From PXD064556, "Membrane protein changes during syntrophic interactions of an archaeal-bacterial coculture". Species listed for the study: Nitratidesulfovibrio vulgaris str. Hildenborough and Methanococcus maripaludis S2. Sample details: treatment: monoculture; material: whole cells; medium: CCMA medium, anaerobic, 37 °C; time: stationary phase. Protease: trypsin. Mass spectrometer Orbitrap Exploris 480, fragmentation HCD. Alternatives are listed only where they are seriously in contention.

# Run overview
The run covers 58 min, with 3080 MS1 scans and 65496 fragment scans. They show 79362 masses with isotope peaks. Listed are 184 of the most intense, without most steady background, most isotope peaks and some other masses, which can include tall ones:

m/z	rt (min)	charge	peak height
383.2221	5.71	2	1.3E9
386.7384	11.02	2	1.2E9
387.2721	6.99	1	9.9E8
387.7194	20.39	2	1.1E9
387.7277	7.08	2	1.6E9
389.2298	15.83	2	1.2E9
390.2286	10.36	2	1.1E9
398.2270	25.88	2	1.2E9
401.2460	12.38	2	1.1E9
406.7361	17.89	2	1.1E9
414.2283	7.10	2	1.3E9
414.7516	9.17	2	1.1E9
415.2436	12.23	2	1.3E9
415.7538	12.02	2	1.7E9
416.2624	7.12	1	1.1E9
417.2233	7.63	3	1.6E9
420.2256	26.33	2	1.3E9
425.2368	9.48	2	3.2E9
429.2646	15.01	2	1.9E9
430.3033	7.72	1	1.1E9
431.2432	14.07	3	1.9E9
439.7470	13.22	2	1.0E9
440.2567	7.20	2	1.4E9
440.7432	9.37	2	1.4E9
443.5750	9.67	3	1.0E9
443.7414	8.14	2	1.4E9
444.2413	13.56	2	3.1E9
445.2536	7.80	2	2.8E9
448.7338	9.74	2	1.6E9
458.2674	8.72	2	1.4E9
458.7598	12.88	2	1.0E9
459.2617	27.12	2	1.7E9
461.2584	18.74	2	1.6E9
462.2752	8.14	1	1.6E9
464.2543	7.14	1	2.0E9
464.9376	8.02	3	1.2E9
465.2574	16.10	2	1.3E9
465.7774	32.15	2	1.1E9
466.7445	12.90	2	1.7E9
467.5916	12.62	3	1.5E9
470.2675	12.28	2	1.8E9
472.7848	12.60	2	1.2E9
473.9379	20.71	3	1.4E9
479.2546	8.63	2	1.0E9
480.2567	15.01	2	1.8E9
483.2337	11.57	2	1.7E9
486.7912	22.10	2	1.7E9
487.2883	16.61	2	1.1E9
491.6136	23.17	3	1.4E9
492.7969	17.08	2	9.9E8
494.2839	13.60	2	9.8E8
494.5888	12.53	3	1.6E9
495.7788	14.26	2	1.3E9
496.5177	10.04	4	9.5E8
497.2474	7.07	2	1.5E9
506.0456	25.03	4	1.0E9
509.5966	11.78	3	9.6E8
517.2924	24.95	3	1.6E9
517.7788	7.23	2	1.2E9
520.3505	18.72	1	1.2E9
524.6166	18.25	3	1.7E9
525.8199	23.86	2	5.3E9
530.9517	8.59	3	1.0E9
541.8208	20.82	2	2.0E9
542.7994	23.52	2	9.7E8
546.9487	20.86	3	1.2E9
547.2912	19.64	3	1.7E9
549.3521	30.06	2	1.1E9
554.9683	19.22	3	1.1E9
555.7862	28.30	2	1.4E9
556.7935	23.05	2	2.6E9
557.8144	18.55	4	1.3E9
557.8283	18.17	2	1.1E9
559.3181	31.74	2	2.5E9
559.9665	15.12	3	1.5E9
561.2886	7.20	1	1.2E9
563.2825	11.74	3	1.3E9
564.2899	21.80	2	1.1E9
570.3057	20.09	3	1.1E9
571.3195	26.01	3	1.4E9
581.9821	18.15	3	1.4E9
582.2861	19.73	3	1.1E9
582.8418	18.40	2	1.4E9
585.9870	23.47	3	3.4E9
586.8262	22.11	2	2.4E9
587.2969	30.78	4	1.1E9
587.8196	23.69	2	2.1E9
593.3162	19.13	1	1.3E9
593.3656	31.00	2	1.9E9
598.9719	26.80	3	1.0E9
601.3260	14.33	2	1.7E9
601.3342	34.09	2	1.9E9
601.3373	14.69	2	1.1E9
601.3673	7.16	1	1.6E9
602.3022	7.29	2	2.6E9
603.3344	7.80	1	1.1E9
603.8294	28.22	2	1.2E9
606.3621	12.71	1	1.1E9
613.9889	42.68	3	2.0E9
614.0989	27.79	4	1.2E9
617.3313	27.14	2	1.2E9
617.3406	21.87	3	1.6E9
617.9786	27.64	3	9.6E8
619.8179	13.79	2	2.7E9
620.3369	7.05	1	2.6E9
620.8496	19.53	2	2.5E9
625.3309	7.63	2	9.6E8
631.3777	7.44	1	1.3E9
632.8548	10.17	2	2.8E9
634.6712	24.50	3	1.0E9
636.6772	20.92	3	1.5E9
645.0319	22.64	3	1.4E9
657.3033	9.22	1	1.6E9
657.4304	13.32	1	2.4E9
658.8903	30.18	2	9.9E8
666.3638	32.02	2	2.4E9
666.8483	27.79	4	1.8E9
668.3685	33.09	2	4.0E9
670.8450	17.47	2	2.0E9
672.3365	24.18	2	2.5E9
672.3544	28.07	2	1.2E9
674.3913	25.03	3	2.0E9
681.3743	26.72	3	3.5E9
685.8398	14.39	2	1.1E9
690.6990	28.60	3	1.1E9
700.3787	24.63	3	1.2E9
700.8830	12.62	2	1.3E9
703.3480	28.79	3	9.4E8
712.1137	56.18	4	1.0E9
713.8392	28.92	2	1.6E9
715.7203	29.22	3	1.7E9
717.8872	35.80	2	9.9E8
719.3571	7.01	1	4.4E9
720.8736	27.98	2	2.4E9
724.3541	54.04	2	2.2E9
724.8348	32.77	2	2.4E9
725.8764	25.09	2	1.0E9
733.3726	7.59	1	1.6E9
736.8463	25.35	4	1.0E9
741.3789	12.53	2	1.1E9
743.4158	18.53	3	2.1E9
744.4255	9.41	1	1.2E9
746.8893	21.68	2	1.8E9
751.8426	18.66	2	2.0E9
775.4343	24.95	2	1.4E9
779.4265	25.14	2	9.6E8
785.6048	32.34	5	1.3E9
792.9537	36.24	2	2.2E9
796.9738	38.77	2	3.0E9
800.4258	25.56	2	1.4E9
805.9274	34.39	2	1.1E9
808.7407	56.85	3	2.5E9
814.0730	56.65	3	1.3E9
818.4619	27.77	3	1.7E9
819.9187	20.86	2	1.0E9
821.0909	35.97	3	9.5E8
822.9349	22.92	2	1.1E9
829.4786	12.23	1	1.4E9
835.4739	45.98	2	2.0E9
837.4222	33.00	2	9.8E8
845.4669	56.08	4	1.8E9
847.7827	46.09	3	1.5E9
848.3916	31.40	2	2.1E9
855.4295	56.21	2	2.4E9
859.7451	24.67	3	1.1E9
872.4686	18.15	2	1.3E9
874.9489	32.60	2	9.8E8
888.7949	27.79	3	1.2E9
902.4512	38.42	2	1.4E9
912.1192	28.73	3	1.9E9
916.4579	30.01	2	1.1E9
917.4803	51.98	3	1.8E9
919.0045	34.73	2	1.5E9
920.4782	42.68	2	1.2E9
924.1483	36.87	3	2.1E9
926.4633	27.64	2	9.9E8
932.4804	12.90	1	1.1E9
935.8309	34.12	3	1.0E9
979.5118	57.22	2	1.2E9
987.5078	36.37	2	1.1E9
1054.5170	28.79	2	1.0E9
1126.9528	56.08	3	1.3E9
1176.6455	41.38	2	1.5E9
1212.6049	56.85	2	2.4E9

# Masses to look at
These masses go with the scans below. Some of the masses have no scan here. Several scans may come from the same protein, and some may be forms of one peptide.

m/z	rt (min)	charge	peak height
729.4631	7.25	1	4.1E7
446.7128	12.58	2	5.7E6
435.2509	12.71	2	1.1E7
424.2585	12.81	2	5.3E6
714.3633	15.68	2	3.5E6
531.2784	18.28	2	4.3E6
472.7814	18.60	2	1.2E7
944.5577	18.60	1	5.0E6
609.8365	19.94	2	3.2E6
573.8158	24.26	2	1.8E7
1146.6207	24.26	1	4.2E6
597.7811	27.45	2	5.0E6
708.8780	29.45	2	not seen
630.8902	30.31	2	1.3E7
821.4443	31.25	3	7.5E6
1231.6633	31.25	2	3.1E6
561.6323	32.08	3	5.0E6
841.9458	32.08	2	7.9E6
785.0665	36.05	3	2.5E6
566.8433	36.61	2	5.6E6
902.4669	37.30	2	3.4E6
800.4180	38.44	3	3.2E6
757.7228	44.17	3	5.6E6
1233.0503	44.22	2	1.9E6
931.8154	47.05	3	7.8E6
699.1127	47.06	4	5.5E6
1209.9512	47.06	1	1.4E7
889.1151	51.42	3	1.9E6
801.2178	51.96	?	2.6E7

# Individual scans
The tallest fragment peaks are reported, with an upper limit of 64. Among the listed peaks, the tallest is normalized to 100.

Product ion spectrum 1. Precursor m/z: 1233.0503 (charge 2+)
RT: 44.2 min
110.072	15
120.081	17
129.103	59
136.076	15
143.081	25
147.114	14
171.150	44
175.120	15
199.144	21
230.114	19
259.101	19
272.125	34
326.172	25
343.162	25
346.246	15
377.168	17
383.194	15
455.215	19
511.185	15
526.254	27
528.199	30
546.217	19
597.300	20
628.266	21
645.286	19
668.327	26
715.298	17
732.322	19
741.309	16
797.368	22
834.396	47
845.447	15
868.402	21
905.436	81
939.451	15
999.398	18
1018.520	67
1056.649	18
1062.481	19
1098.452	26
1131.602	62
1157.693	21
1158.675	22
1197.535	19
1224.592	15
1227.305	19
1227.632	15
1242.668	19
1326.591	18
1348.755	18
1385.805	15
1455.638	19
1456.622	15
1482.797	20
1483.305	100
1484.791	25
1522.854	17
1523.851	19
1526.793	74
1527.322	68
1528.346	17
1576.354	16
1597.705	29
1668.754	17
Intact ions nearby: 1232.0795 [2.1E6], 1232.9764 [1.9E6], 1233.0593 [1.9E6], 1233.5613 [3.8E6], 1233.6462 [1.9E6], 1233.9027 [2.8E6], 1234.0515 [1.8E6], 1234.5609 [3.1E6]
Ion assignments: no assignments
Proposed peptide: unassigned
Several fragments fit a peptide of similar m/z: ASGNSEVSPGDIVMAKVETAMVHDITGPLSVNTLKK (3+), giving y1 147.11, b6 546.22, b7 645.29, y11 1157.69, y13 1385.81, y14 1522.85

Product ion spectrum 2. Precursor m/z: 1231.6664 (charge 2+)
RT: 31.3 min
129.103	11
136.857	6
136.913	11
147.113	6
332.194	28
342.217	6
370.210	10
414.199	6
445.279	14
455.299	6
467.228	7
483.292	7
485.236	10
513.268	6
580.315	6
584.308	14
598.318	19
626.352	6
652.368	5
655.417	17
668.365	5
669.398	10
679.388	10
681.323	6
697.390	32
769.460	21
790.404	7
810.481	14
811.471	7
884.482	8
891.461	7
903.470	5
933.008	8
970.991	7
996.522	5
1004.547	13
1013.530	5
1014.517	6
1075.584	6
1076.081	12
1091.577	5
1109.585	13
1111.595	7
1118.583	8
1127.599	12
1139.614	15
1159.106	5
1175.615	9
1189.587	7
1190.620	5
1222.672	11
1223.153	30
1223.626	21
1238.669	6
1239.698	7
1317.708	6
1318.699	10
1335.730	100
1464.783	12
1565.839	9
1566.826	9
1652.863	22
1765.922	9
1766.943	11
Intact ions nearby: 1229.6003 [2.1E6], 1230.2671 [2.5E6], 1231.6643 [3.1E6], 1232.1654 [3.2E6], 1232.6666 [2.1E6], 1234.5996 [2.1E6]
Ion assignments:
  147.11 y1
  332.19 y3
  445.28 y4
  655.42 y6
  769.46 y7
  884.48 y8
  1013.53 y9
  1238.67 y11
  1335.73 y12
  668.37 y12++
  1464.78 y13
  1565.84 y14
  1652.86 y15
  1765.92 y16
  933.01 y17++
  1075.58 y20++
  1139.61 y22++
  370.21 b5
  483.29 b6
  598.32 b7
  697.39 b8
  810.48 b9
  1127.60 b12
  129.10 y1-H2O
  1317.71 y12-H2O
  1318.70 y12-NH3
  580.32 b7-H2O
  679.39 b8-H2O
  1109.59 b12-H2O
  342.22 a5
  455.30 a6
  669.40 a8
  1222.67 precursor-H2O++
  1223.15 precursor-NH3++
  681.32 int(PPKEDN)
  1076.08 y20++ 13C
Proposed peptide: IAGAGLDVLSTEPPKEDNPLLNAK
Est. probability: 99%
Competing matches: none

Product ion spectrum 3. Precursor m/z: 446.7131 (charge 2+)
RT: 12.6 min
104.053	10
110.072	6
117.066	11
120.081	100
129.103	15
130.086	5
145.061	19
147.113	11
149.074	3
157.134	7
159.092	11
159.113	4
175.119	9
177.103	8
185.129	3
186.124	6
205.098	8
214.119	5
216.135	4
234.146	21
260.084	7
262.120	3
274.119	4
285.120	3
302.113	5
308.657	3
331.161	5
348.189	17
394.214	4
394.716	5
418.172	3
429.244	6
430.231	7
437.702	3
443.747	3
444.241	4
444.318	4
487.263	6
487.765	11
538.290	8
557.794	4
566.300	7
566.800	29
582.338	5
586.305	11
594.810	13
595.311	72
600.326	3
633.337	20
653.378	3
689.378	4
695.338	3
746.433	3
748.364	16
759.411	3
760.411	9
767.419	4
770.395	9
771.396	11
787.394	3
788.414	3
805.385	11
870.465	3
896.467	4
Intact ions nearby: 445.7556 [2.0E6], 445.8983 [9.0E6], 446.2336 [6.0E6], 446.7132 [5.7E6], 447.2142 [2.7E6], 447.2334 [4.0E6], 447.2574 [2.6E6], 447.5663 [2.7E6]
Ion assignments:
  147.11 y1
  234.15 y2
  348.19 y3
  633.34 y5
  748.36 y6
  805.39 y7
  145.06 b2
  129.10 y1-H2O
  130.09 y1-NH3
  216.14 y2-H2O
  331.16 y3-NH3
  429.24 y4-H2O
  430.23 y4-NH3
  308.66 y5-NH3++
  117.07 a2
  159.09 imm W
Proposed peptide: SGDWVNSK
Est. probability: 99%
Competing matches: none

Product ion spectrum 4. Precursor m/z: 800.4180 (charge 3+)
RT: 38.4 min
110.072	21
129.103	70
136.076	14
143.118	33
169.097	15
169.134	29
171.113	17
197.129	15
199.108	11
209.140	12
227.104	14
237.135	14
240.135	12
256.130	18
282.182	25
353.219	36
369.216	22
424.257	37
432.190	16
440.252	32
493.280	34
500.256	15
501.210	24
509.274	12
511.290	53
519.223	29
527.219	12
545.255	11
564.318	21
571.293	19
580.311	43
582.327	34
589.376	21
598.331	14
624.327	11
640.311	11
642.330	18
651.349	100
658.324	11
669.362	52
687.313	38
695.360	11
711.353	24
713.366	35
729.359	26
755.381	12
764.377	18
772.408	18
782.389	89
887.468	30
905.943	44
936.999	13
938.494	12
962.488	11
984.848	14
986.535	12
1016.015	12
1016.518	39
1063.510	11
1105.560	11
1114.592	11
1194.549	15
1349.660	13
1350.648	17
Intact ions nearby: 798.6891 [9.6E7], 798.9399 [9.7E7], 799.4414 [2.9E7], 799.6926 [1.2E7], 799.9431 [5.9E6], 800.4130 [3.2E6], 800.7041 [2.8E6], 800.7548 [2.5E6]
Ion assignments:
  1063.51 y9
  1194.55 y10
  905.94 y15++
  962.49 y16++
  589.38 b5
  129.10 y1-H2O
  782.39 b13-NH3++
  136.08 imm Y
Proposed peptide: KAIYIPYVEKMDENILNSMK
Est. probability: 60%
Competing matches: none

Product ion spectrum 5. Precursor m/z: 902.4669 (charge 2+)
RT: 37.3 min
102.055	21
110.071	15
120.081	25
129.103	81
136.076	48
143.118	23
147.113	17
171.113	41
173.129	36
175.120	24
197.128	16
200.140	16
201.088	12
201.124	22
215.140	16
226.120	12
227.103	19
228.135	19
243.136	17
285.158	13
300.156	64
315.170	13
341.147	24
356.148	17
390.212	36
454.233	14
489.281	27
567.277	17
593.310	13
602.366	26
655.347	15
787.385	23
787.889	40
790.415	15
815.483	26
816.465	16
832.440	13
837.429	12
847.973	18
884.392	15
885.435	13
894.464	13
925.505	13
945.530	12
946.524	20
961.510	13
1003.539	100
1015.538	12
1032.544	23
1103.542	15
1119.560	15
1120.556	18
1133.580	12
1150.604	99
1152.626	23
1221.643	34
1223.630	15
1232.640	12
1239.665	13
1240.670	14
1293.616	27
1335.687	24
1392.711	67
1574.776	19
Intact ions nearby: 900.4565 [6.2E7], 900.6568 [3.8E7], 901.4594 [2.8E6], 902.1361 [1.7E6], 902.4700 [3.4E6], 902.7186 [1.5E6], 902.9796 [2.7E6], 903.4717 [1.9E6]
Ion assignments:
  175.12 y1
  390.21 y3
  489.28 y4
  602.37 y5
  815.48 y7
  171.11 b2
  300.16 b3
  567.28 b6
  143.12 a2
  102.06 imm E
  120.08 imm F
Proposed peptide: VAEIGN[-17.0265]AFGM[+15.9949]NVLVNTR
Est. probability: 15%
Competing matches: VAEIGNAFGM[+15.9949]N[-17.0265]VLVNTR - 15%

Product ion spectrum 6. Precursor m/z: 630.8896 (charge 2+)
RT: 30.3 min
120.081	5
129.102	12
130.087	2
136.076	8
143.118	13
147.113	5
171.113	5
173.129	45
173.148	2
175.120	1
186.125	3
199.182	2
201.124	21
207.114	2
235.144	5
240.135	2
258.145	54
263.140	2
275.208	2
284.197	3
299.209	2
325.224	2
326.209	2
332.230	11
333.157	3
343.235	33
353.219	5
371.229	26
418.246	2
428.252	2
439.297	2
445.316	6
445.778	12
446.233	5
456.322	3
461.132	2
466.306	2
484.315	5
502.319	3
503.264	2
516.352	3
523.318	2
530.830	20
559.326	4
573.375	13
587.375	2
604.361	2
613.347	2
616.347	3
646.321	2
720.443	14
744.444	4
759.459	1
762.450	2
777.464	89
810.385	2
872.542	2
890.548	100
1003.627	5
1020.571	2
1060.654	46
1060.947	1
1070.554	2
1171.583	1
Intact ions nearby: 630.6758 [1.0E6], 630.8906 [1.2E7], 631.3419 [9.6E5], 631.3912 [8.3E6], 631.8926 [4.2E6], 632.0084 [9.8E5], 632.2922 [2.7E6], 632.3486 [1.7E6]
Ion assignments:
  147.11 y1
  275.21 y2
  332.23 y3
  445.32 y4
  516.35 y5
  573.38 y6
  720.44 y7
  777.46 y8
  890.55 y9
  445.78 y9++
  1003.63 y10
  502.32 y10++
  1060.65 y11
  530.83 y11++
  587.38 y12++
  201.12 b2
  258.15 b3
  371.23 b4
  484.32 b5
  129.10 y1-H2O
  130.09 y1-NH3
  240.14 b3-H2O
  353.22 b4-H2O
  466.31 b5-H2O
  173.13 a2
  343.24 a4
  456.32 a5
  143.12 int(LG-CO)
  171.11 int(LG)
  186.13 int(GK)
  284.20 int(LGI)
  299.21 int(IGK)
  333.16 int(GFGA)
  120.08 imm F
Proposed peptide: SLGIIGFGAIGKK
Est. probability: 99%
Competing matches: none

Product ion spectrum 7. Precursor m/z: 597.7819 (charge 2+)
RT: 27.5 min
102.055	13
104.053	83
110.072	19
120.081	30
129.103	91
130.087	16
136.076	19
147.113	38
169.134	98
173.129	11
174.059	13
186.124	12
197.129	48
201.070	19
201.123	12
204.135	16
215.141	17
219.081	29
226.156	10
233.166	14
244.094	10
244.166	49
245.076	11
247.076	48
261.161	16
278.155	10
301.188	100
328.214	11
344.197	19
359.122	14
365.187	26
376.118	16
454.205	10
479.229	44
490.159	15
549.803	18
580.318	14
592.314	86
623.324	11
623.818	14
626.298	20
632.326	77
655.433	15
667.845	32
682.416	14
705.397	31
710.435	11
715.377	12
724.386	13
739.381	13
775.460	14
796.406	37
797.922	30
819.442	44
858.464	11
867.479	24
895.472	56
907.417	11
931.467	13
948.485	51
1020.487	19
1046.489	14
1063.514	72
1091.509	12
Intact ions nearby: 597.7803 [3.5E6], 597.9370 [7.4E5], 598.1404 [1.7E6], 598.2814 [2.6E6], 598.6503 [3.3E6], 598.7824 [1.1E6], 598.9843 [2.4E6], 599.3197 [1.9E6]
Ion assignments:
  147.11 y1
  278.16 y2
  365.19 y3
  479.23 y4
  592.31 y5
  705.40 y6
  819.44 y7
  948.49 y8
  1063.51 y9
  247.08 b2
  376.12 b3
  490.16 b4
  129.10 y1-H2O
  130.09 y1-NH3
  344.20 y6-H2O++
  931.47 y8-NH3
  1046.49 y9-NH3
  219.08 a2
  359.12 int(DEN)
  102.06 imm E
  104.05 imm M
Proposed peptide: MDENILNSMK
Est. probability: 99%
Competing matches: none

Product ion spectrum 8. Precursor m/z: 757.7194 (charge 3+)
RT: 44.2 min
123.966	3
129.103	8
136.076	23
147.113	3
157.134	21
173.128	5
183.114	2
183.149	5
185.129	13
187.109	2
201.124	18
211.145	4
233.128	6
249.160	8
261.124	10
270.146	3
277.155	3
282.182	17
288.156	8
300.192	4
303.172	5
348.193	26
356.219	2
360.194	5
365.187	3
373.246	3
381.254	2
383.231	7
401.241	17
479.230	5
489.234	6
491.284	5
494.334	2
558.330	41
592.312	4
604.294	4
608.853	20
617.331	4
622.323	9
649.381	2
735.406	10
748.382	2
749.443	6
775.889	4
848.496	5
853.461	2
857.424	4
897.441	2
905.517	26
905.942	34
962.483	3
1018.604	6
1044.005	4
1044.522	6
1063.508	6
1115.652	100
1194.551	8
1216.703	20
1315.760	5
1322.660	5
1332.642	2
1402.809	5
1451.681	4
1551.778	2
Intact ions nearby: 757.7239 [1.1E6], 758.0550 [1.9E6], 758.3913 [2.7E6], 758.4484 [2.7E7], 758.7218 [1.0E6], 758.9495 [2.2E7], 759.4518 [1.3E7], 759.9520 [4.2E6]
Relative to scan 7, this peptide measures about 1076.59 Da heavier. The peaks in common include scan 7's y1, y3, y4, y5 and y9.
Ion assignments:
  147.11 y1
  365.19 y3
  479.23 y4
  592.31 y5
  1063.51 y9
  1194.55 y10
  1322.66 y11
  1451.68 y12
  775.89 y13++
  857.42 y14++
  905.94 y15++
  962.48 y16++
  1044.01 y17++
  185.13 b2
  348.19 b3
  558.33 b5
  129.10 y1-H2O
  261.12 y2-NH3
  157.13 a2
  360.19 int(PYV)
  489.23 int(PYVE)
  617.33 int(PYVEK)
  136.08 imm Y
Proposed peptide: AIYIPYVEKMDENILNSMK
Est. probability: 99%
Competing matches: none
Probably co-isolated: ISVTPIGLIMGSTVK (2+), giving b2 201.12, b3 300.19, b4 401.24, y5 491.28, y6 622.32, y7 735.41, y8 848.50, y9 905.52, y10 1018.60, y11 1115.65, y12 1216.70, y13 1315.76, y14 1402.81

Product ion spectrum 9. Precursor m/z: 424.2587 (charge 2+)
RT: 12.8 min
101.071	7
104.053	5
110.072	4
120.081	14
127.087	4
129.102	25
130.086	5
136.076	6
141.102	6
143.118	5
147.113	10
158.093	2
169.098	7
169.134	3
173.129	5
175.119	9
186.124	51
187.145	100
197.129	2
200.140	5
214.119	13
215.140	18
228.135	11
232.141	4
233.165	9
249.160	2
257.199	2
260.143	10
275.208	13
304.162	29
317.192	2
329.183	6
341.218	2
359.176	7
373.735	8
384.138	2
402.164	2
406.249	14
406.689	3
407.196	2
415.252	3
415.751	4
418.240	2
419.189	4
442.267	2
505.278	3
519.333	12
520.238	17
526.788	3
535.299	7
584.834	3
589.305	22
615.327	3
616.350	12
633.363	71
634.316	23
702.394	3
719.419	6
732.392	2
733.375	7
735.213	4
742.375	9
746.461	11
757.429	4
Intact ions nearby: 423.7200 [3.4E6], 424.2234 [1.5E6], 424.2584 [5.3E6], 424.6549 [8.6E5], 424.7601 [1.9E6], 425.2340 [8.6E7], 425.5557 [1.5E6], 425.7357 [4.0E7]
Ion assignments:
  147.11 y1
  275.21 y2
  406.25 y3
  519.33 y4
  317.19 y5++
  746.46 y6
  373.74 y6++
  215.14 b2
  329.18 b3
  442.27 b4
  129.10 y1-H2O
  130.09 y1-NH3
  257.20 y2-H2O
  616.35 y5-NH3
  197.13 b2-H2O
  187.15 a2
  415.25 precursor-H2O++
  200.14 int(LN-CO)
  228.14 int(LN)
  260.14 int(MK)
  341.22 int(LNL)
  359.18 int(NLM)
  104.05 imm M
Proposed peptide: TLNLMKK
Est. probability: 99%
Competing matches: none

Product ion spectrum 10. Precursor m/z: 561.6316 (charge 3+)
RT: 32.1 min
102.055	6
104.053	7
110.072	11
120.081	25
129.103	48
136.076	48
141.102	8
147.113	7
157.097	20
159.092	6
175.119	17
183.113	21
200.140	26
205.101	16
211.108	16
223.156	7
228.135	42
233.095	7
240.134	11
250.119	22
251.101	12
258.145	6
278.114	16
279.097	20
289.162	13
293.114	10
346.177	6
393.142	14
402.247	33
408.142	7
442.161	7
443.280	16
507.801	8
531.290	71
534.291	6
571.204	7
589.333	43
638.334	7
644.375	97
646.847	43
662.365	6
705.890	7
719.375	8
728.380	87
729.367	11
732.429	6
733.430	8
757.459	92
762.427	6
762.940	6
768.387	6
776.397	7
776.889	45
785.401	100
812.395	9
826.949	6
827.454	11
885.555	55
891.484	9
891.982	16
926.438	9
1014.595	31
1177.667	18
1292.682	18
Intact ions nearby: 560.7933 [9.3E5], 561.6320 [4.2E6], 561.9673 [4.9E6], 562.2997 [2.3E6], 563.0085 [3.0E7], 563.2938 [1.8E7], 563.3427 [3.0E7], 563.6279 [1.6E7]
Ion assignments:
  175.12 y1
  289.16 y2
  402.25 y3
  531.29 y4
  644.38 y5
  757.46 y6
  885.56 y7
  443.28 y7++
  1014.60 y8
  507.80 y8++
  1177.67 y9
  589.33 y9++
  1292.68 y10
  646.85 y10++
  728.38 y11++
  785.40 y12++
  228.14 b2
  638.33 y10-NH3++
  719.38 y11-H2O++
  776.40 y12-H2O++
  776.89 y12-NH3++
  211.11 b2-NH3
  200.14 a2
  240.13 int(EK-H2O)
  250.12 int(NY-CO)
  251.10 int(YD-CO)
  258.15 int(EK)
  278.11 int(NY)
  279.10 int(YD)
  293.11 int(YE)
  393.14 int(NYD)
  408.14 int(DYE)
  442.16 int(YDY)
  534.29 int(YEKL)
  571.20 int(YDYE)
  102.06 imm E
  136.08 imm Y
Proposed peptide: INYDYEKLLEINR
Est. probability: 99%
Competing matches: none

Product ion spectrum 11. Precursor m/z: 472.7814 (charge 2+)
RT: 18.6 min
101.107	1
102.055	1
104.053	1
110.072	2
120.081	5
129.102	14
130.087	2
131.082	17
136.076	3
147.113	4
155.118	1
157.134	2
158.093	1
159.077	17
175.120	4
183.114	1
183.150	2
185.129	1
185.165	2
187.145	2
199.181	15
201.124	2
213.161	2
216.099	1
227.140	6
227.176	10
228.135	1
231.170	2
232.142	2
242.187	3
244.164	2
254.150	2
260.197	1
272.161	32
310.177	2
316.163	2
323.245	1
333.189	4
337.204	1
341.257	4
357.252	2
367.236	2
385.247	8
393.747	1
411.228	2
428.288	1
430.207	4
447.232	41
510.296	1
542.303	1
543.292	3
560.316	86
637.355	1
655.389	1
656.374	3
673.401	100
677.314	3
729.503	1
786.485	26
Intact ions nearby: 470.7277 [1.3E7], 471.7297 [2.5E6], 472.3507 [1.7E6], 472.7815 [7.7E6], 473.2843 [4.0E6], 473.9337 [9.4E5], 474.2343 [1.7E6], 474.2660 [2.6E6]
Ion assignments:
  175.12 y1
  232.14 y2
  333.19 y3
  447.23 y4
  560.32 y5
  673.40 y6
  337.20 y6++
  786.49 y7
  393.75 y7++
  159.08 b2
  272.16 b3
  385.25 b4
  158.09 y1-NH3
  316.16 y3-NH3
  430.21 y4-NH3
  542.30 y5-H2O
  543.29 y5-NH3
  655.39 y6-H2O
  656.37 y6-NH3
  254.15 b3-H2O
  367.24 b4-H2O
  131.08 a2
  244.16 a3
  357.25 a4
  157.13 int(AI-CO)
  185.13 int(AI)
  199.18 int(IL-CO)
  216.10 int(NT)
  227.18 int(IL)
  228.14 int(IN)
Proposed peptide: SAILINTGR
Est. probability: 99%
Competing matches: none

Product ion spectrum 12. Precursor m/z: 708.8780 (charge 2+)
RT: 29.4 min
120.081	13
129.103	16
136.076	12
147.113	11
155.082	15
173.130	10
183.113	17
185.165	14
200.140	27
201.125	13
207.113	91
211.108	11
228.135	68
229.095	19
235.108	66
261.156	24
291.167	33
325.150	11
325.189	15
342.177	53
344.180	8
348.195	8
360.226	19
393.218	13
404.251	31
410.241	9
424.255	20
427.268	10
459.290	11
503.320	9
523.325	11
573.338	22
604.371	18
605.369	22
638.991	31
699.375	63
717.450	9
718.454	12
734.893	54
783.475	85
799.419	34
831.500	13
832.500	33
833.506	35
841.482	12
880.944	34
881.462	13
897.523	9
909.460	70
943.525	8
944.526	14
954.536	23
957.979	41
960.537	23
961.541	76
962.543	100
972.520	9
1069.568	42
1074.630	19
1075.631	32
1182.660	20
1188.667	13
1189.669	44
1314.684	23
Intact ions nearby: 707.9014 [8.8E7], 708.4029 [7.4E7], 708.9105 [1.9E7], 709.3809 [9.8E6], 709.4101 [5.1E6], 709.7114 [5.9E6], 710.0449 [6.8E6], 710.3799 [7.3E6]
Ion assignments:
  147.11 y1
  261.16 y2
  360.23 y3
  459.29 y4
  573.34 y5
  783.48 y7
  897.52 y8
  954.54 y9
  1069.57 y10
  1182.66 y11
  235.11 b2
  348.20 b3
  129.10 y1-H2O
  207.11 a2
  325.19 int(NPI)
  424.26 int(PINV)
  523.33 int(PINVV)
  120.08 imm F
Proposed peptide: SFIDGNPINVVNK
Est. probability: 99%
Competing matches: none
Probably co-isolated: LNNIENLTVLGSK (2+), giving b2 228.14, y3 291.17, b3 342.18, y4 404.25, y5 503.32, y6 604.37, y7 717.45, y8 831.50, y9 960.54

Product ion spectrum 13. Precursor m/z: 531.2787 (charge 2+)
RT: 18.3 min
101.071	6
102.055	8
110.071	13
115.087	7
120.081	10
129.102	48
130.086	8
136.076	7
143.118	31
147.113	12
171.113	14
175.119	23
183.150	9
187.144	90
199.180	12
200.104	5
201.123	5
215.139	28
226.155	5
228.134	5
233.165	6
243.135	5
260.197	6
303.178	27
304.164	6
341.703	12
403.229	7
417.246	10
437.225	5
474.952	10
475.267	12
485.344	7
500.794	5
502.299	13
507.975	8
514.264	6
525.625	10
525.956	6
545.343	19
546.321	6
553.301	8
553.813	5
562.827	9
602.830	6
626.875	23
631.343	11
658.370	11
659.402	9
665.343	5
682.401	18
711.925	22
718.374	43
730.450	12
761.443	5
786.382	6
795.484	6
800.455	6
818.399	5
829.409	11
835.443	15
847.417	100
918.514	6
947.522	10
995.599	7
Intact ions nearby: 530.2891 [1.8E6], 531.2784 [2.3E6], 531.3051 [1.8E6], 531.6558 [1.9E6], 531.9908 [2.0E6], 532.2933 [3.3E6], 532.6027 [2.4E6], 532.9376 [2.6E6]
Ion assignments:
  175.12 y1
  304.16 y2
  403.23 y3
  502.30 y4
  631.34 y5
  718.37 y6
  847.42 y7
  215.14 b2
  829.41 y7-H2O
  187.14 a2
  102.06 imm E
Proposed peptide: TLESEVVER
Est. probability: 99%
Competing matches: none
Probably co-isolated: AVGIKESLIHKIER (3+), giving b2 171.11, b3 228.13, y3 417.25, y4 545.34, y5 682.40, y6 795.48, y8 995.60

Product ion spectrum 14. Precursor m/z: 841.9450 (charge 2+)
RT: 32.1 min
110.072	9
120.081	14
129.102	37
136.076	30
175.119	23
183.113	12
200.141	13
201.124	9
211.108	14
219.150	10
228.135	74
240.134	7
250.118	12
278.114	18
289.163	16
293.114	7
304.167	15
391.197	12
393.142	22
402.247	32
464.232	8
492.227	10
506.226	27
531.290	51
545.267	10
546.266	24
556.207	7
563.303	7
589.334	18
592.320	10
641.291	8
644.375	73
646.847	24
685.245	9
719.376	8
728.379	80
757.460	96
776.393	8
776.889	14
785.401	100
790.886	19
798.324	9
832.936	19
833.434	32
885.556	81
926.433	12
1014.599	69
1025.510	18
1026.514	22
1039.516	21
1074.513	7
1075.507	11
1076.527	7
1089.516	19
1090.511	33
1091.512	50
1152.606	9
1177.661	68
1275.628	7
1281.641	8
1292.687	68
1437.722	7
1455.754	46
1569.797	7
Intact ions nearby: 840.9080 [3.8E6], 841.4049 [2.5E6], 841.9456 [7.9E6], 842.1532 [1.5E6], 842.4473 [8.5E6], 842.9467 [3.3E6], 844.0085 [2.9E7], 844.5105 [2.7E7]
The same neutral mass as scan 10, in a different charge state and at about the same time. Recurring here: scan 10's y7, y8, y9, y9++, y10, y10++, y11++ and y12++.
Ion assignments:
  175.12 y1
  289.16 y2
  402.25 y3
  531.29 y4
  644.38 y5
  757.46 y6
  885.56 y7
  1014.60 y8
  1177.66 y9
  589.33 y9++
  1292.69 y10
  646.85 y10++
  1455.75 y11
  728.38 y11++
  1569.80 y12
  785.40 y12++
  228.14 b2
  391.20 b3
  506.23 b4
  926.43 b7
  1039.52 b8
  1152.61 b9
  1281.64 b10
  719.38 y11-H2O++
  776.39 y12-H2O++
  776.89 y12-NH3++
  211.11 b2-NH3
  200.14 a2
  832.94 precursor-H2O++
  833.43 precursor-NH3++
  250.12 int(NY-CO)
  278.11 int(NY)
  293.11 int(YE)
  393.14 int(NYD)
  556.21 int(NYDY)
  136.08 imm Y
Proposed peptide: INYDYEKLLEINR
Est. probability: 99%
Competing matches: none

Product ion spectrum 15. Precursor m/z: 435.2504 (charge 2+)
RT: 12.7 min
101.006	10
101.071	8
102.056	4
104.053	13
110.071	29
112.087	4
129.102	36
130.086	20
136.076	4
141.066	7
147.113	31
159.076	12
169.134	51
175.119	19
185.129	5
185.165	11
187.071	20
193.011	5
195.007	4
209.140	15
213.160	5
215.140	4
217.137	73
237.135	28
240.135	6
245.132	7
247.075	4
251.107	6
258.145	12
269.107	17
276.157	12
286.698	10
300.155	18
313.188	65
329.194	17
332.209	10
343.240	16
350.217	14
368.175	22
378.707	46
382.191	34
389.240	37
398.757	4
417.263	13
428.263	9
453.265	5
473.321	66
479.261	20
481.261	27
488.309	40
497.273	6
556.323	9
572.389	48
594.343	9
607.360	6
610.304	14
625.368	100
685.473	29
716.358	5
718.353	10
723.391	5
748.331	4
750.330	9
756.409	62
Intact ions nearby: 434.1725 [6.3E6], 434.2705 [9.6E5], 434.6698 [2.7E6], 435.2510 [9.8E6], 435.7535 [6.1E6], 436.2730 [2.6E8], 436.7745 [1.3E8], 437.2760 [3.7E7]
Ion assignments:
  147.11 y1
  276.16 y2
  389.24 y3
  488.31 y4
  625.37 y5
  313.19 y5++
  756.41 y6
  378.71 y6++
  245.13 b2
  382.19 b3
  481.26 b4
  594.34 b5
  723.39 b6
  129.10 y1-H2O
  130.09 y1-NH3
  258.15 y2-H2O
  607.36 y5-H2O
  217.14 a2
  453.27 a4
  185.17 int(VL-CO)
  209.14 int(HV-CO)
  213.16 int(VL)
  237.14 int(HV)
  269.11 int(MH)
  350.22 int(HVL)
  368.18 int(MHV)
  479.26 int(HVLE)
  102.06 imm E
  104.05 imm M
  110.07 imm H
Proposed peptide: IMHVLEK
Est. probability: 99%
Competing matches: none

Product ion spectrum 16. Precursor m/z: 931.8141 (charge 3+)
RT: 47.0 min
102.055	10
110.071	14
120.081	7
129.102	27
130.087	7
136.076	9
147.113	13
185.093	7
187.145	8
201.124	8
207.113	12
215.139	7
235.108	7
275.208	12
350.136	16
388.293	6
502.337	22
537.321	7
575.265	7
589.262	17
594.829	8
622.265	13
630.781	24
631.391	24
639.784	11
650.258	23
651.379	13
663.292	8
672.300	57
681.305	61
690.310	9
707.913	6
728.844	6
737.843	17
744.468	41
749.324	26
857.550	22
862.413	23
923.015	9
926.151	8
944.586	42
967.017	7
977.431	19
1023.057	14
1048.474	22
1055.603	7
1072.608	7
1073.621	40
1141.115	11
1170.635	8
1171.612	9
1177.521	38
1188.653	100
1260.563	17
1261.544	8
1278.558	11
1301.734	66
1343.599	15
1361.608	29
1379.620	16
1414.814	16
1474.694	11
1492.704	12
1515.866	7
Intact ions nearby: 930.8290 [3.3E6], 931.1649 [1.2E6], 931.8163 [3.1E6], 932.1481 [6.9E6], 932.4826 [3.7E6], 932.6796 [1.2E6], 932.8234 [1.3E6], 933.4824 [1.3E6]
Ion assignments:
  147.11 y1
  275.21 y2
  388.29 y3
  502.34 y4
  744.47 y6
  857.55 y7
  944.59 y8
  1073.62 y9
  537.32 y9++
  1188.65 y10
  594.83 y10++
  1301.73 y11
  1414.81 y12
  707.91 y12++
  1515.87 y13
  1023.06 y18++
  1141.12 y20++
  235.11 b2
  350.14 b3
  650.26 b5
  749.32 b6
  862.41 b7
  977.43 b8
  1048.47 b9
  1177.52 b10
  589.26 b10++
  1278.56 b11
  639.78 b11++
  1379.62 b12
  690.31 b12++
  1492.70 b13
  129.10 y1-H2O
  130.09 y1-NH3
  1055.60 y9-H2O
  1170.64 y10-H2O
  1171.61 y10-NH3
  1260.56 b11-H2O
  630.78 b11-H2O++
  1361.61 b12-H2O
  681.31 b12-H2O++
  1474.69 b13-H2O
  737.84 b13-H2O++
  207.11 a2
  622.27 a5
  187.15 int(TL-CO)
  201.12 int(SI)
  215.14 int(TL)
  102.06 imm E
  110.07 imm H
  120.08 imm F
  136.08 imm Y
Proposed peptide: SFDYHVIDAETTLLDESILENLKK
Est. probability: 99%
Competing matches: none

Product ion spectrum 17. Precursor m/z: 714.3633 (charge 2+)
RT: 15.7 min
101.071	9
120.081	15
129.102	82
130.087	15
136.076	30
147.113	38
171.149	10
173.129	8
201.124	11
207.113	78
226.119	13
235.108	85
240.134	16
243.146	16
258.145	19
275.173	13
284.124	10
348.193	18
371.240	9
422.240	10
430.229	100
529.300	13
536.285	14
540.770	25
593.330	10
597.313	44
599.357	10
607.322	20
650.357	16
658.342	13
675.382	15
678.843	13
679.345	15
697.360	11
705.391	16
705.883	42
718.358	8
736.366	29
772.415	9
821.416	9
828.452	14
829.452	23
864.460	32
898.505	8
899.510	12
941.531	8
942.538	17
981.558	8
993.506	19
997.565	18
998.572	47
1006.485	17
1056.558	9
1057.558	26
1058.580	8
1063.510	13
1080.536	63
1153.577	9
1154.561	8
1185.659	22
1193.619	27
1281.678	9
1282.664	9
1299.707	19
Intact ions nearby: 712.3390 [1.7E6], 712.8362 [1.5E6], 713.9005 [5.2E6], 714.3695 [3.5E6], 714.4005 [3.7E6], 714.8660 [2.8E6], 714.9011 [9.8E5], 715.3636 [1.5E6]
Ion assignments:
  147.11 y1
  275.17 y2
  422.24 y3
  536.29 y4
  607.32 y5
  736.37 y6
  864.46 y7
  993.51 y8
  1080.54 y9
  540.77 y9++
  1193.62 y10
  597.31 y10++
  678.84 y11++
  235.11 b2
  348.19 b3
  821.42 b7
  1006.49 b9
  129.10 y1-H2O
  130.09 y1-NH3
  258.15 y2-NH3
  718.36 y6-H2O
  1063.51 y9-NH3
  207.11 a2
  173.13 int(LS-CO)
  201.12 int(LS)
  101.07 imm Q
  120.08 imm F
  136.08 imm Y
  679.35 y11++ 13C
Proposed peptide: AYLSEKEANFQK
Est. probability: 99%
Competing matches: none
Probably co-isolated: KNKDLGIEVPGEK (2+), giving b2 243.15, b3 371.24, y4 430.23, y5 529.30, b5 599.36, y6 658.34, y8 828.45, b8 898.51, y9 941.53, b9 997.57, y10 1056.56

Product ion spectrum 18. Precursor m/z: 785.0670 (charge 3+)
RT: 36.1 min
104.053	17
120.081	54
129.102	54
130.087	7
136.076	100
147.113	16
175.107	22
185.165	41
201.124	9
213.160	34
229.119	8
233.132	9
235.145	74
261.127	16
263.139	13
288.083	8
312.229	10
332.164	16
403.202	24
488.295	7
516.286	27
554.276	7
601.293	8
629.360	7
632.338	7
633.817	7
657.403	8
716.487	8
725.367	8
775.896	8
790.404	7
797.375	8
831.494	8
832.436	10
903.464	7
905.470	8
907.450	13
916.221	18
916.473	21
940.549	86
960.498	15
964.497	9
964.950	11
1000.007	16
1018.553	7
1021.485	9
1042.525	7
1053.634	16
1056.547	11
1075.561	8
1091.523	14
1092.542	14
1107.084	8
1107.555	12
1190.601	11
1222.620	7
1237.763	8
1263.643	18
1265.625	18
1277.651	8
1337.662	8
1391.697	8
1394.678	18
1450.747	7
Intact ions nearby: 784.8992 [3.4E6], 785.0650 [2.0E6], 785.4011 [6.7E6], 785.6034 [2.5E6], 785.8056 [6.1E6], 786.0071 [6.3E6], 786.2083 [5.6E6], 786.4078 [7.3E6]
Ion assignments:
  147.11 y1
  905.47 y7
  1018.55 y8
  1190.60 y10
  1277.65 y11
  1391.70 y12
  797.38 y14++
  964.95 y17++
  1021.49 y18++
  213.16 b2
  312.23 b3
  129.10 y1-H2O
  130.09 y1-NH3
  185.17 a2
  104.05 imm M
  136.08 imm Y
Proposed peptide: IVVLDGYAMNSGDLSWEDLKK
Est. probability: 99%
Competing matches: none

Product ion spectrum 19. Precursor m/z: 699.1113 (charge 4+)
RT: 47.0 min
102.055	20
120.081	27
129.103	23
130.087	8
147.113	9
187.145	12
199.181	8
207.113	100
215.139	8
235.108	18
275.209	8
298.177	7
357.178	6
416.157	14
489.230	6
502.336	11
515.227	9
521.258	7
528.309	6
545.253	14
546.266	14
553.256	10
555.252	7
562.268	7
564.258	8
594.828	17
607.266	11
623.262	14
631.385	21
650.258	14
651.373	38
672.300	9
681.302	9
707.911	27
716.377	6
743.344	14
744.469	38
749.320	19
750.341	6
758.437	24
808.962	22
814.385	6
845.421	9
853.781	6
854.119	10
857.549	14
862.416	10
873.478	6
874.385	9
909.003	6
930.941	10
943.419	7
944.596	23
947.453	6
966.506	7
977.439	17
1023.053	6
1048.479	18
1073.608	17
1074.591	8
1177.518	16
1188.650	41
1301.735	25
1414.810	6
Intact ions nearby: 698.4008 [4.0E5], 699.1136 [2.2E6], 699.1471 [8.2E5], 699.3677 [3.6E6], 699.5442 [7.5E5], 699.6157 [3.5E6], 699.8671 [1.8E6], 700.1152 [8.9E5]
Same neutral mass as scan 16, in a different charge state and at about the same time. The peaks in common include scan 16's y7, y9, y10, y10++, y11, y12, y12++ and y18++.
Ion assignments:
  147.11 y1
  275.21 y2
  502.34 y4
  631.39 y5
  744.47 y6
  857.55 y7
  1073.61 y9
  1188.65 y10
  594.83 y10++
  1301.74 y11
  651.37 y11++
  1414.81 y12
  707.91 y12++
  758.44 y13++
  808.96 y14++
  873.48 y15++
  909.00 y16++
  966.51 y17++
  1023.05 y18++
  853.78 y22+++
  235.11 b2
  650.26 b5
  749.32 b6
  862.42 b7
  977.44 b8
  489.23 b8++
  1048.48 b9
  1177.52 b10
  129.10 y1-H2O
  130.09 y1-NH3
  528.31 y9-H2O++
  681.30 b12-H2O++
  207.11 a2
  187.15 int(TL-CO)
  215.14 int(TL)
  357.18 int(LEN)
  416.16 int(DYH)
  515.23 int(DYHV)
  102.06 imm E
  120.08 imm F
  854.12 y22+++ 13C
Proposed peptide: SFDYHVIDAETTLLDESILENLKK
Est. probability: 99%
Competing matches: none

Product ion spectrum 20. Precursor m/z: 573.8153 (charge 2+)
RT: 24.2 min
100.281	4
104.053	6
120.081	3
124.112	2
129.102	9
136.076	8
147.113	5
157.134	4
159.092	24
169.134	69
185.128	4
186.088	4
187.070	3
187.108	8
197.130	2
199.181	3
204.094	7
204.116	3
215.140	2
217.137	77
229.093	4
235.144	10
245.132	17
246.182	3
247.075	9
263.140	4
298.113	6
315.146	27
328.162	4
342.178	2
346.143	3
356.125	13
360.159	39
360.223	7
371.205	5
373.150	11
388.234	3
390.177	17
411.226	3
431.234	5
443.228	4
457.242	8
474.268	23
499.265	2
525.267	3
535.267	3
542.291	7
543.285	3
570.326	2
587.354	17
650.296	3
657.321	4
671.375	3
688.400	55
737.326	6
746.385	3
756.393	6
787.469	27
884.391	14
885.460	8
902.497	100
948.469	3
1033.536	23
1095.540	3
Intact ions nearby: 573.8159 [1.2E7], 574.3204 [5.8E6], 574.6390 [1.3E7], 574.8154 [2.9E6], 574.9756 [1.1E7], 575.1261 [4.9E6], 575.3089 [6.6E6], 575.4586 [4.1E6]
Ion assignments:
  147.11 y1
  246.18 y2
  360.22 y3
  474.27 y4
  587.35 y5
  688.40 y6
  787.47 y7
  902.50 y8
  1033.54 y9
  245.13 b2
  360.16 b3
  129.10 y1-H2O
  457.24 y4-NH3
  570.33 y5-NH3
  671.38 y6-NH3
  217.14 a2
  197.13 int(TI-H2O)
  215.14 int(TI)
  229.09 int(NN)
  247.08 int(MD)
  328.16 int(NNV)
  342.18 int(INN)
  346.14 int(MDV)
  443.23 int(TINN)
  104.05 imm M
Proposed peptide: LMDVTINNVK
Est. probability: 99%
Competing matches: none

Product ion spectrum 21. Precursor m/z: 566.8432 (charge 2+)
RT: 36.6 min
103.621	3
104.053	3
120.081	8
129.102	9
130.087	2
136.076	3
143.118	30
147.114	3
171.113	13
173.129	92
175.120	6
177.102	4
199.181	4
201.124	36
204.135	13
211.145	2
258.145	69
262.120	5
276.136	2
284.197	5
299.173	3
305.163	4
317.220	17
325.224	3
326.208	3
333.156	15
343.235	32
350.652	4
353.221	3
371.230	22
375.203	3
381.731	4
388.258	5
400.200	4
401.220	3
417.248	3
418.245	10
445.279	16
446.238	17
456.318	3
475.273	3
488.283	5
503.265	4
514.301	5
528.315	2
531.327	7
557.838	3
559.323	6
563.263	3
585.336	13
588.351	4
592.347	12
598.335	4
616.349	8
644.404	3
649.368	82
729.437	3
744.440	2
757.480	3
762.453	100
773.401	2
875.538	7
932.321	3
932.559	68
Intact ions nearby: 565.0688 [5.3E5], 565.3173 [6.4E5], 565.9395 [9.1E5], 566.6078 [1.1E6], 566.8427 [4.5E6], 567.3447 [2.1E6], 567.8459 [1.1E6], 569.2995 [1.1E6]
Against scan 6, this peptide measures about 128.09 Da lighter. The peaks in common include that scan's b2, b3, b4 and y1. Shifted by that mass: scan 6's y3 to 204.14 (y2 here), y4 to 317.22 (y3 here), y5 to 388.26 (y4 here), y6 to 445.28 (y5 here), y7 to 592.35 (y6 here).
Ion assignments:
  147.11 y1
  204.14 y2
  317.22 y3
  388.26 y4
  445.28 y5
  592.35 y6
  649.37 y7
  762.45 y8
  381.73 y8++
  875.54 y9
  932.56 y10
  201.12 b2
  258.15 b3
  371.23 b4
  129.10 y1-H2O
  130.09 y1-NH3
  353.22 b4-H2O
  173.13 a2
  343.24 a4
  557.84 precursor-H2O++
  143.12 int(LG-CO)
  171.11 int(LG)
  262.12 int(GFG)
  276.14 int(FGA)
  284.20 int(LGI)
  299.17 int(GAIG)
  333.16 int(GFGA)
  375.20 int(IGFG)
  120.08 imm F
Proposed peptide: SLGIIGFGAIGK
Est. probability: 99%
Competing matches: none

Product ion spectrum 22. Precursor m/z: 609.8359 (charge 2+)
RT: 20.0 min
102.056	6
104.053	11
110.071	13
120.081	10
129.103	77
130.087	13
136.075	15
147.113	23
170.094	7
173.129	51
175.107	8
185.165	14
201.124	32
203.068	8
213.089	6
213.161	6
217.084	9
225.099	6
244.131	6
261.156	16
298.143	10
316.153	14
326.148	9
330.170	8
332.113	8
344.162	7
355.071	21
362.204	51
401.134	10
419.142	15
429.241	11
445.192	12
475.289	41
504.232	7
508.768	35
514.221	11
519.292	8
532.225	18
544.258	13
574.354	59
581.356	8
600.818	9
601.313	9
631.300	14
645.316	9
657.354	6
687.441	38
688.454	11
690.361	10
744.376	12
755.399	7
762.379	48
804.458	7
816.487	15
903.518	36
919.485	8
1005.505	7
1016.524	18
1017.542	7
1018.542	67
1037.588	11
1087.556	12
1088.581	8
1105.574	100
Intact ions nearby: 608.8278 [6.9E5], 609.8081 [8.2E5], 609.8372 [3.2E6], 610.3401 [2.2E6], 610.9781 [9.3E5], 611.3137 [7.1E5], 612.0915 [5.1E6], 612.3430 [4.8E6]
Ion assignments:
  147.11 y1
  261.16 y2
  362.20 y3
  475.29 y4
  574.35 y5
  687.44 y6
  816.49 y7
  903.52 y8
  1018.54 y9
  1105.57 y10
  201.12 b2
  316.15 b3
  532.23 b5
  645.32 b6
  744.38 b7
  129.10 y1-H2O
  130.09 y1-NH3
  244.13 y2-NH3
  1087.56 y10-H2O
  298.14 b3-H2O
  514.22 b5-H2O
  173.13 a2
  504.23 a5
  185.17 int(IV-CO)
  203.07 int(SD)
  213.16 int(IV)
  217.08 int(SE)
  419.14 int(SDSE)
  445.19 int(DSEI)
  102.06 imm E
Proposed peptide: ISDSEIVITNK
Est. probability: 99%
Competing matches: none

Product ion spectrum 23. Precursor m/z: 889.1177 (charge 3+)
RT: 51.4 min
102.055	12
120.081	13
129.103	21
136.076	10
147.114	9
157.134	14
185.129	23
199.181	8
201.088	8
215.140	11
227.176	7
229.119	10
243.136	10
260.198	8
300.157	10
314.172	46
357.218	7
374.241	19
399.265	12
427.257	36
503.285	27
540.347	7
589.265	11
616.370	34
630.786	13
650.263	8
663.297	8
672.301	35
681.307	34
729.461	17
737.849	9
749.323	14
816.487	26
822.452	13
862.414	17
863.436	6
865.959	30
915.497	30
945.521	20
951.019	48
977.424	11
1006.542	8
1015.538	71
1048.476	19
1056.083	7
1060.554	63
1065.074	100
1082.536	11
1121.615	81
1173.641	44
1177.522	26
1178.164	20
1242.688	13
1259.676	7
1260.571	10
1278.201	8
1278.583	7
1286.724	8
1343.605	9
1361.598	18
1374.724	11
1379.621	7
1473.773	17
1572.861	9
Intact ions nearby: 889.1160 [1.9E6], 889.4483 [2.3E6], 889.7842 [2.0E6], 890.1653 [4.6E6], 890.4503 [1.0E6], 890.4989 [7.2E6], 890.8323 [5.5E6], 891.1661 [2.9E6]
Against scan 19, the neutral mass is about 128.08 Da lighter. The peaks in common include that scan's b5, b6, b7, b9, b10 and y1. Moved by the same mass: scan 19's y4 to 374.24 (y3 here), y6 to 616.37 (y5 here), y7 to 729.46 (y6 here), y9 to 945.52 (y8 here), y10 to 1060.55 (y9 here).
Ion assignments:
  147.11 y1
  260.20 y2
  374.24 y3
  503.29 y4
  616.37 y5
  729.46 y6
  816.49 y7
  945.52 y8
  1060.55 y9
  1173.64 y10
  1286.72 y11
  650.26 b5
  749.32 b6
  862.41 b7
  1048.48 b9
  1177.52 b10
  589.27 b10++
  1379.62 b12
  129.10 y1-H2O
  357.22 y3-NH3
  1260.57 b11-H2O
  630.79 b11-H2O++
  1361.60 b12-H2O
  681.31 b12-H2O++
  737.85 b13-H2O++
  199.18 int(LL-CO)
  201.09 int(AE)
  215.14 int(TL)
  227.18 int(LL)
  229.12 int(ID)
  243.14 int(LE)
  300.16 int(IDA)
  102.06 imm E
  120.08 imm F
  136.08 imm Y
Proposed peptide: SFDYHVIDAETTLLDESILENLK
Est. probability: 99%
Competing matches: none

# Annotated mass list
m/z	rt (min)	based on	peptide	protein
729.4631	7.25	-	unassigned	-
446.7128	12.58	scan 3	SGDWVNSK	2-hydroxyacid dehydrogenase, D-isomer specific (Q6LYW5)
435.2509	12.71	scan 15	IMHVLEK	Conserved hypothetical Archael protein (Q6LWM1)
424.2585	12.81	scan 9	TLNLMKK	2-hydroxyacid dehydrogenase, D-isomer specific (Q6LYW5)
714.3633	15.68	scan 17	AYLSEKEANFQK	Conserved hypothetical Archael protein (Q6LWM1)
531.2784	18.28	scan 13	TLESEVVER	2-hydroxyacid dehydrogenase, D-isomer specific (Q6LYW5)
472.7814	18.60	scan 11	SAILINTGR	2-hydroxyacid dehydrogenase, D-isomer specific (Q6LYW5)
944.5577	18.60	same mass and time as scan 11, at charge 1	SAILINTGR	2-hydroxyacid dehydrogenase, D-isomer specific (Q6LYW5)
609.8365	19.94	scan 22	ISDSEIVITNK	2-hydroxyacid dehydrogenase, D-isomer specific (Q6LYW5)
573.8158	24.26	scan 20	LMDVTINNVK	2-hydroxyacid dehydrogenase, D-isomer specific (Q6LYW5)
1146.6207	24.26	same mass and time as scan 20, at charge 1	LMDVTINNVK	2-hydroxyacid dehydrogenase, D-isomer specific (Q6LYW5)
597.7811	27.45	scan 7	MDENILNSMK	Conserved hypothetical Archael protein (Q6LWM1)
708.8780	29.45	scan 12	SFIDGNPINVVNK	2-hydroxyacid dehydrogenase, D-isomer specific (Q6LYW5)
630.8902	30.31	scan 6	SLGIIGFGAIGKK	2-hydroxyacid dehydrogenase, D-isomer specific (Q6LYW5)
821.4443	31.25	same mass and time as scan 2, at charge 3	IAGAGLDVLSTEPPKEDNPLLNAK	2-hydroxyacid dehydrogenase, D-isomer specific (Q6LYW5)
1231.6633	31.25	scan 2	IAGAGLDVLSTEPPKEDNPLLNAK	2-hydroxyacid dehydrogenase, D-isomer specific (Q6LYW5)
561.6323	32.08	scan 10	INYDYEKLLEINR	Conserved hypothetical Archael protein (Q6LWM1)
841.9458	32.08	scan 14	INYDYEKLLEINR	Conserved hypothetical Archael protein (Q6LWM1)
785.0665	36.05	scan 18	IVVLDGYAMNSGDLSWEDLKK	2-hydroxyacid dehydrogenase, D-isomer specific (Q6LYW5)
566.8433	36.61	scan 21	SLGIIGFGAIGK	2-hydroxyacid dehydrogenase, D-isomer specific (Q6LYW5)
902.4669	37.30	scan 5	VAEIGN[-17.0265]AFGM[+15.9949]NVLVNTR (only a guess)	2-hydroxyacid dehydrogenase, D-isomer specific (Q6LYW5), if the peptide is right
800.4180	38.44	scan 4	KAIYIPYVEKMDENILNSMK (uncertain)	Conserved hypothetical Archael protein (Q6LWM1), if the peptide is right
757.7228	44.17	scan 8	AIYIPYVEKMDENILNSMK	Conserved hypothetical Archael protein (Q6LWM1)
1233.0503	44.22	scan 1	unassigned	-
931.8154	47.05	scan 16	SFDYHVIDAETTLLDESILENLKK	Conserved hypothetical Archael protein (Q6LWM1)
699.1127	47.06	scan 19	SFDYHVIDAETTLLDESILENLKK	Conserved hypothetical Archael protein (Q6LWM1)
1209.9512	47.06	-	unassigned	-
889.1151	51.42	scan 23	SFDYHVIDAETTLLDESILENLK	Conserved hypothetical Archael protein (Q6LWM1)
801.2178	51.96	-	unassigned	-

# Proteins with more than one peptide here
- Scans 2, 3, 6, 9, 11, 12, 13, 18, 20, 21 and 22: 11 peptides of 2-hydroxyacid dehydrogenase, D-isomer specific (MMP0870, Q6LYW5). These scans cover residues 3-23, 33-52, 126-133, 149-161, 221-236, 254-277 and 296-318 of its 318 residues. Scan 5 may belong here too.
- Scans 7, 8, 10, 14, 15, 16, 17, 19 and 23: 7 peptides of Conserved hypothetical Archael protein (MMP1688, Q6LWM1). These scans cover residues 11-23, 28-51, 85-96, 99-105 and 151-169 of its 227 residues. Scan 4 may belong here too.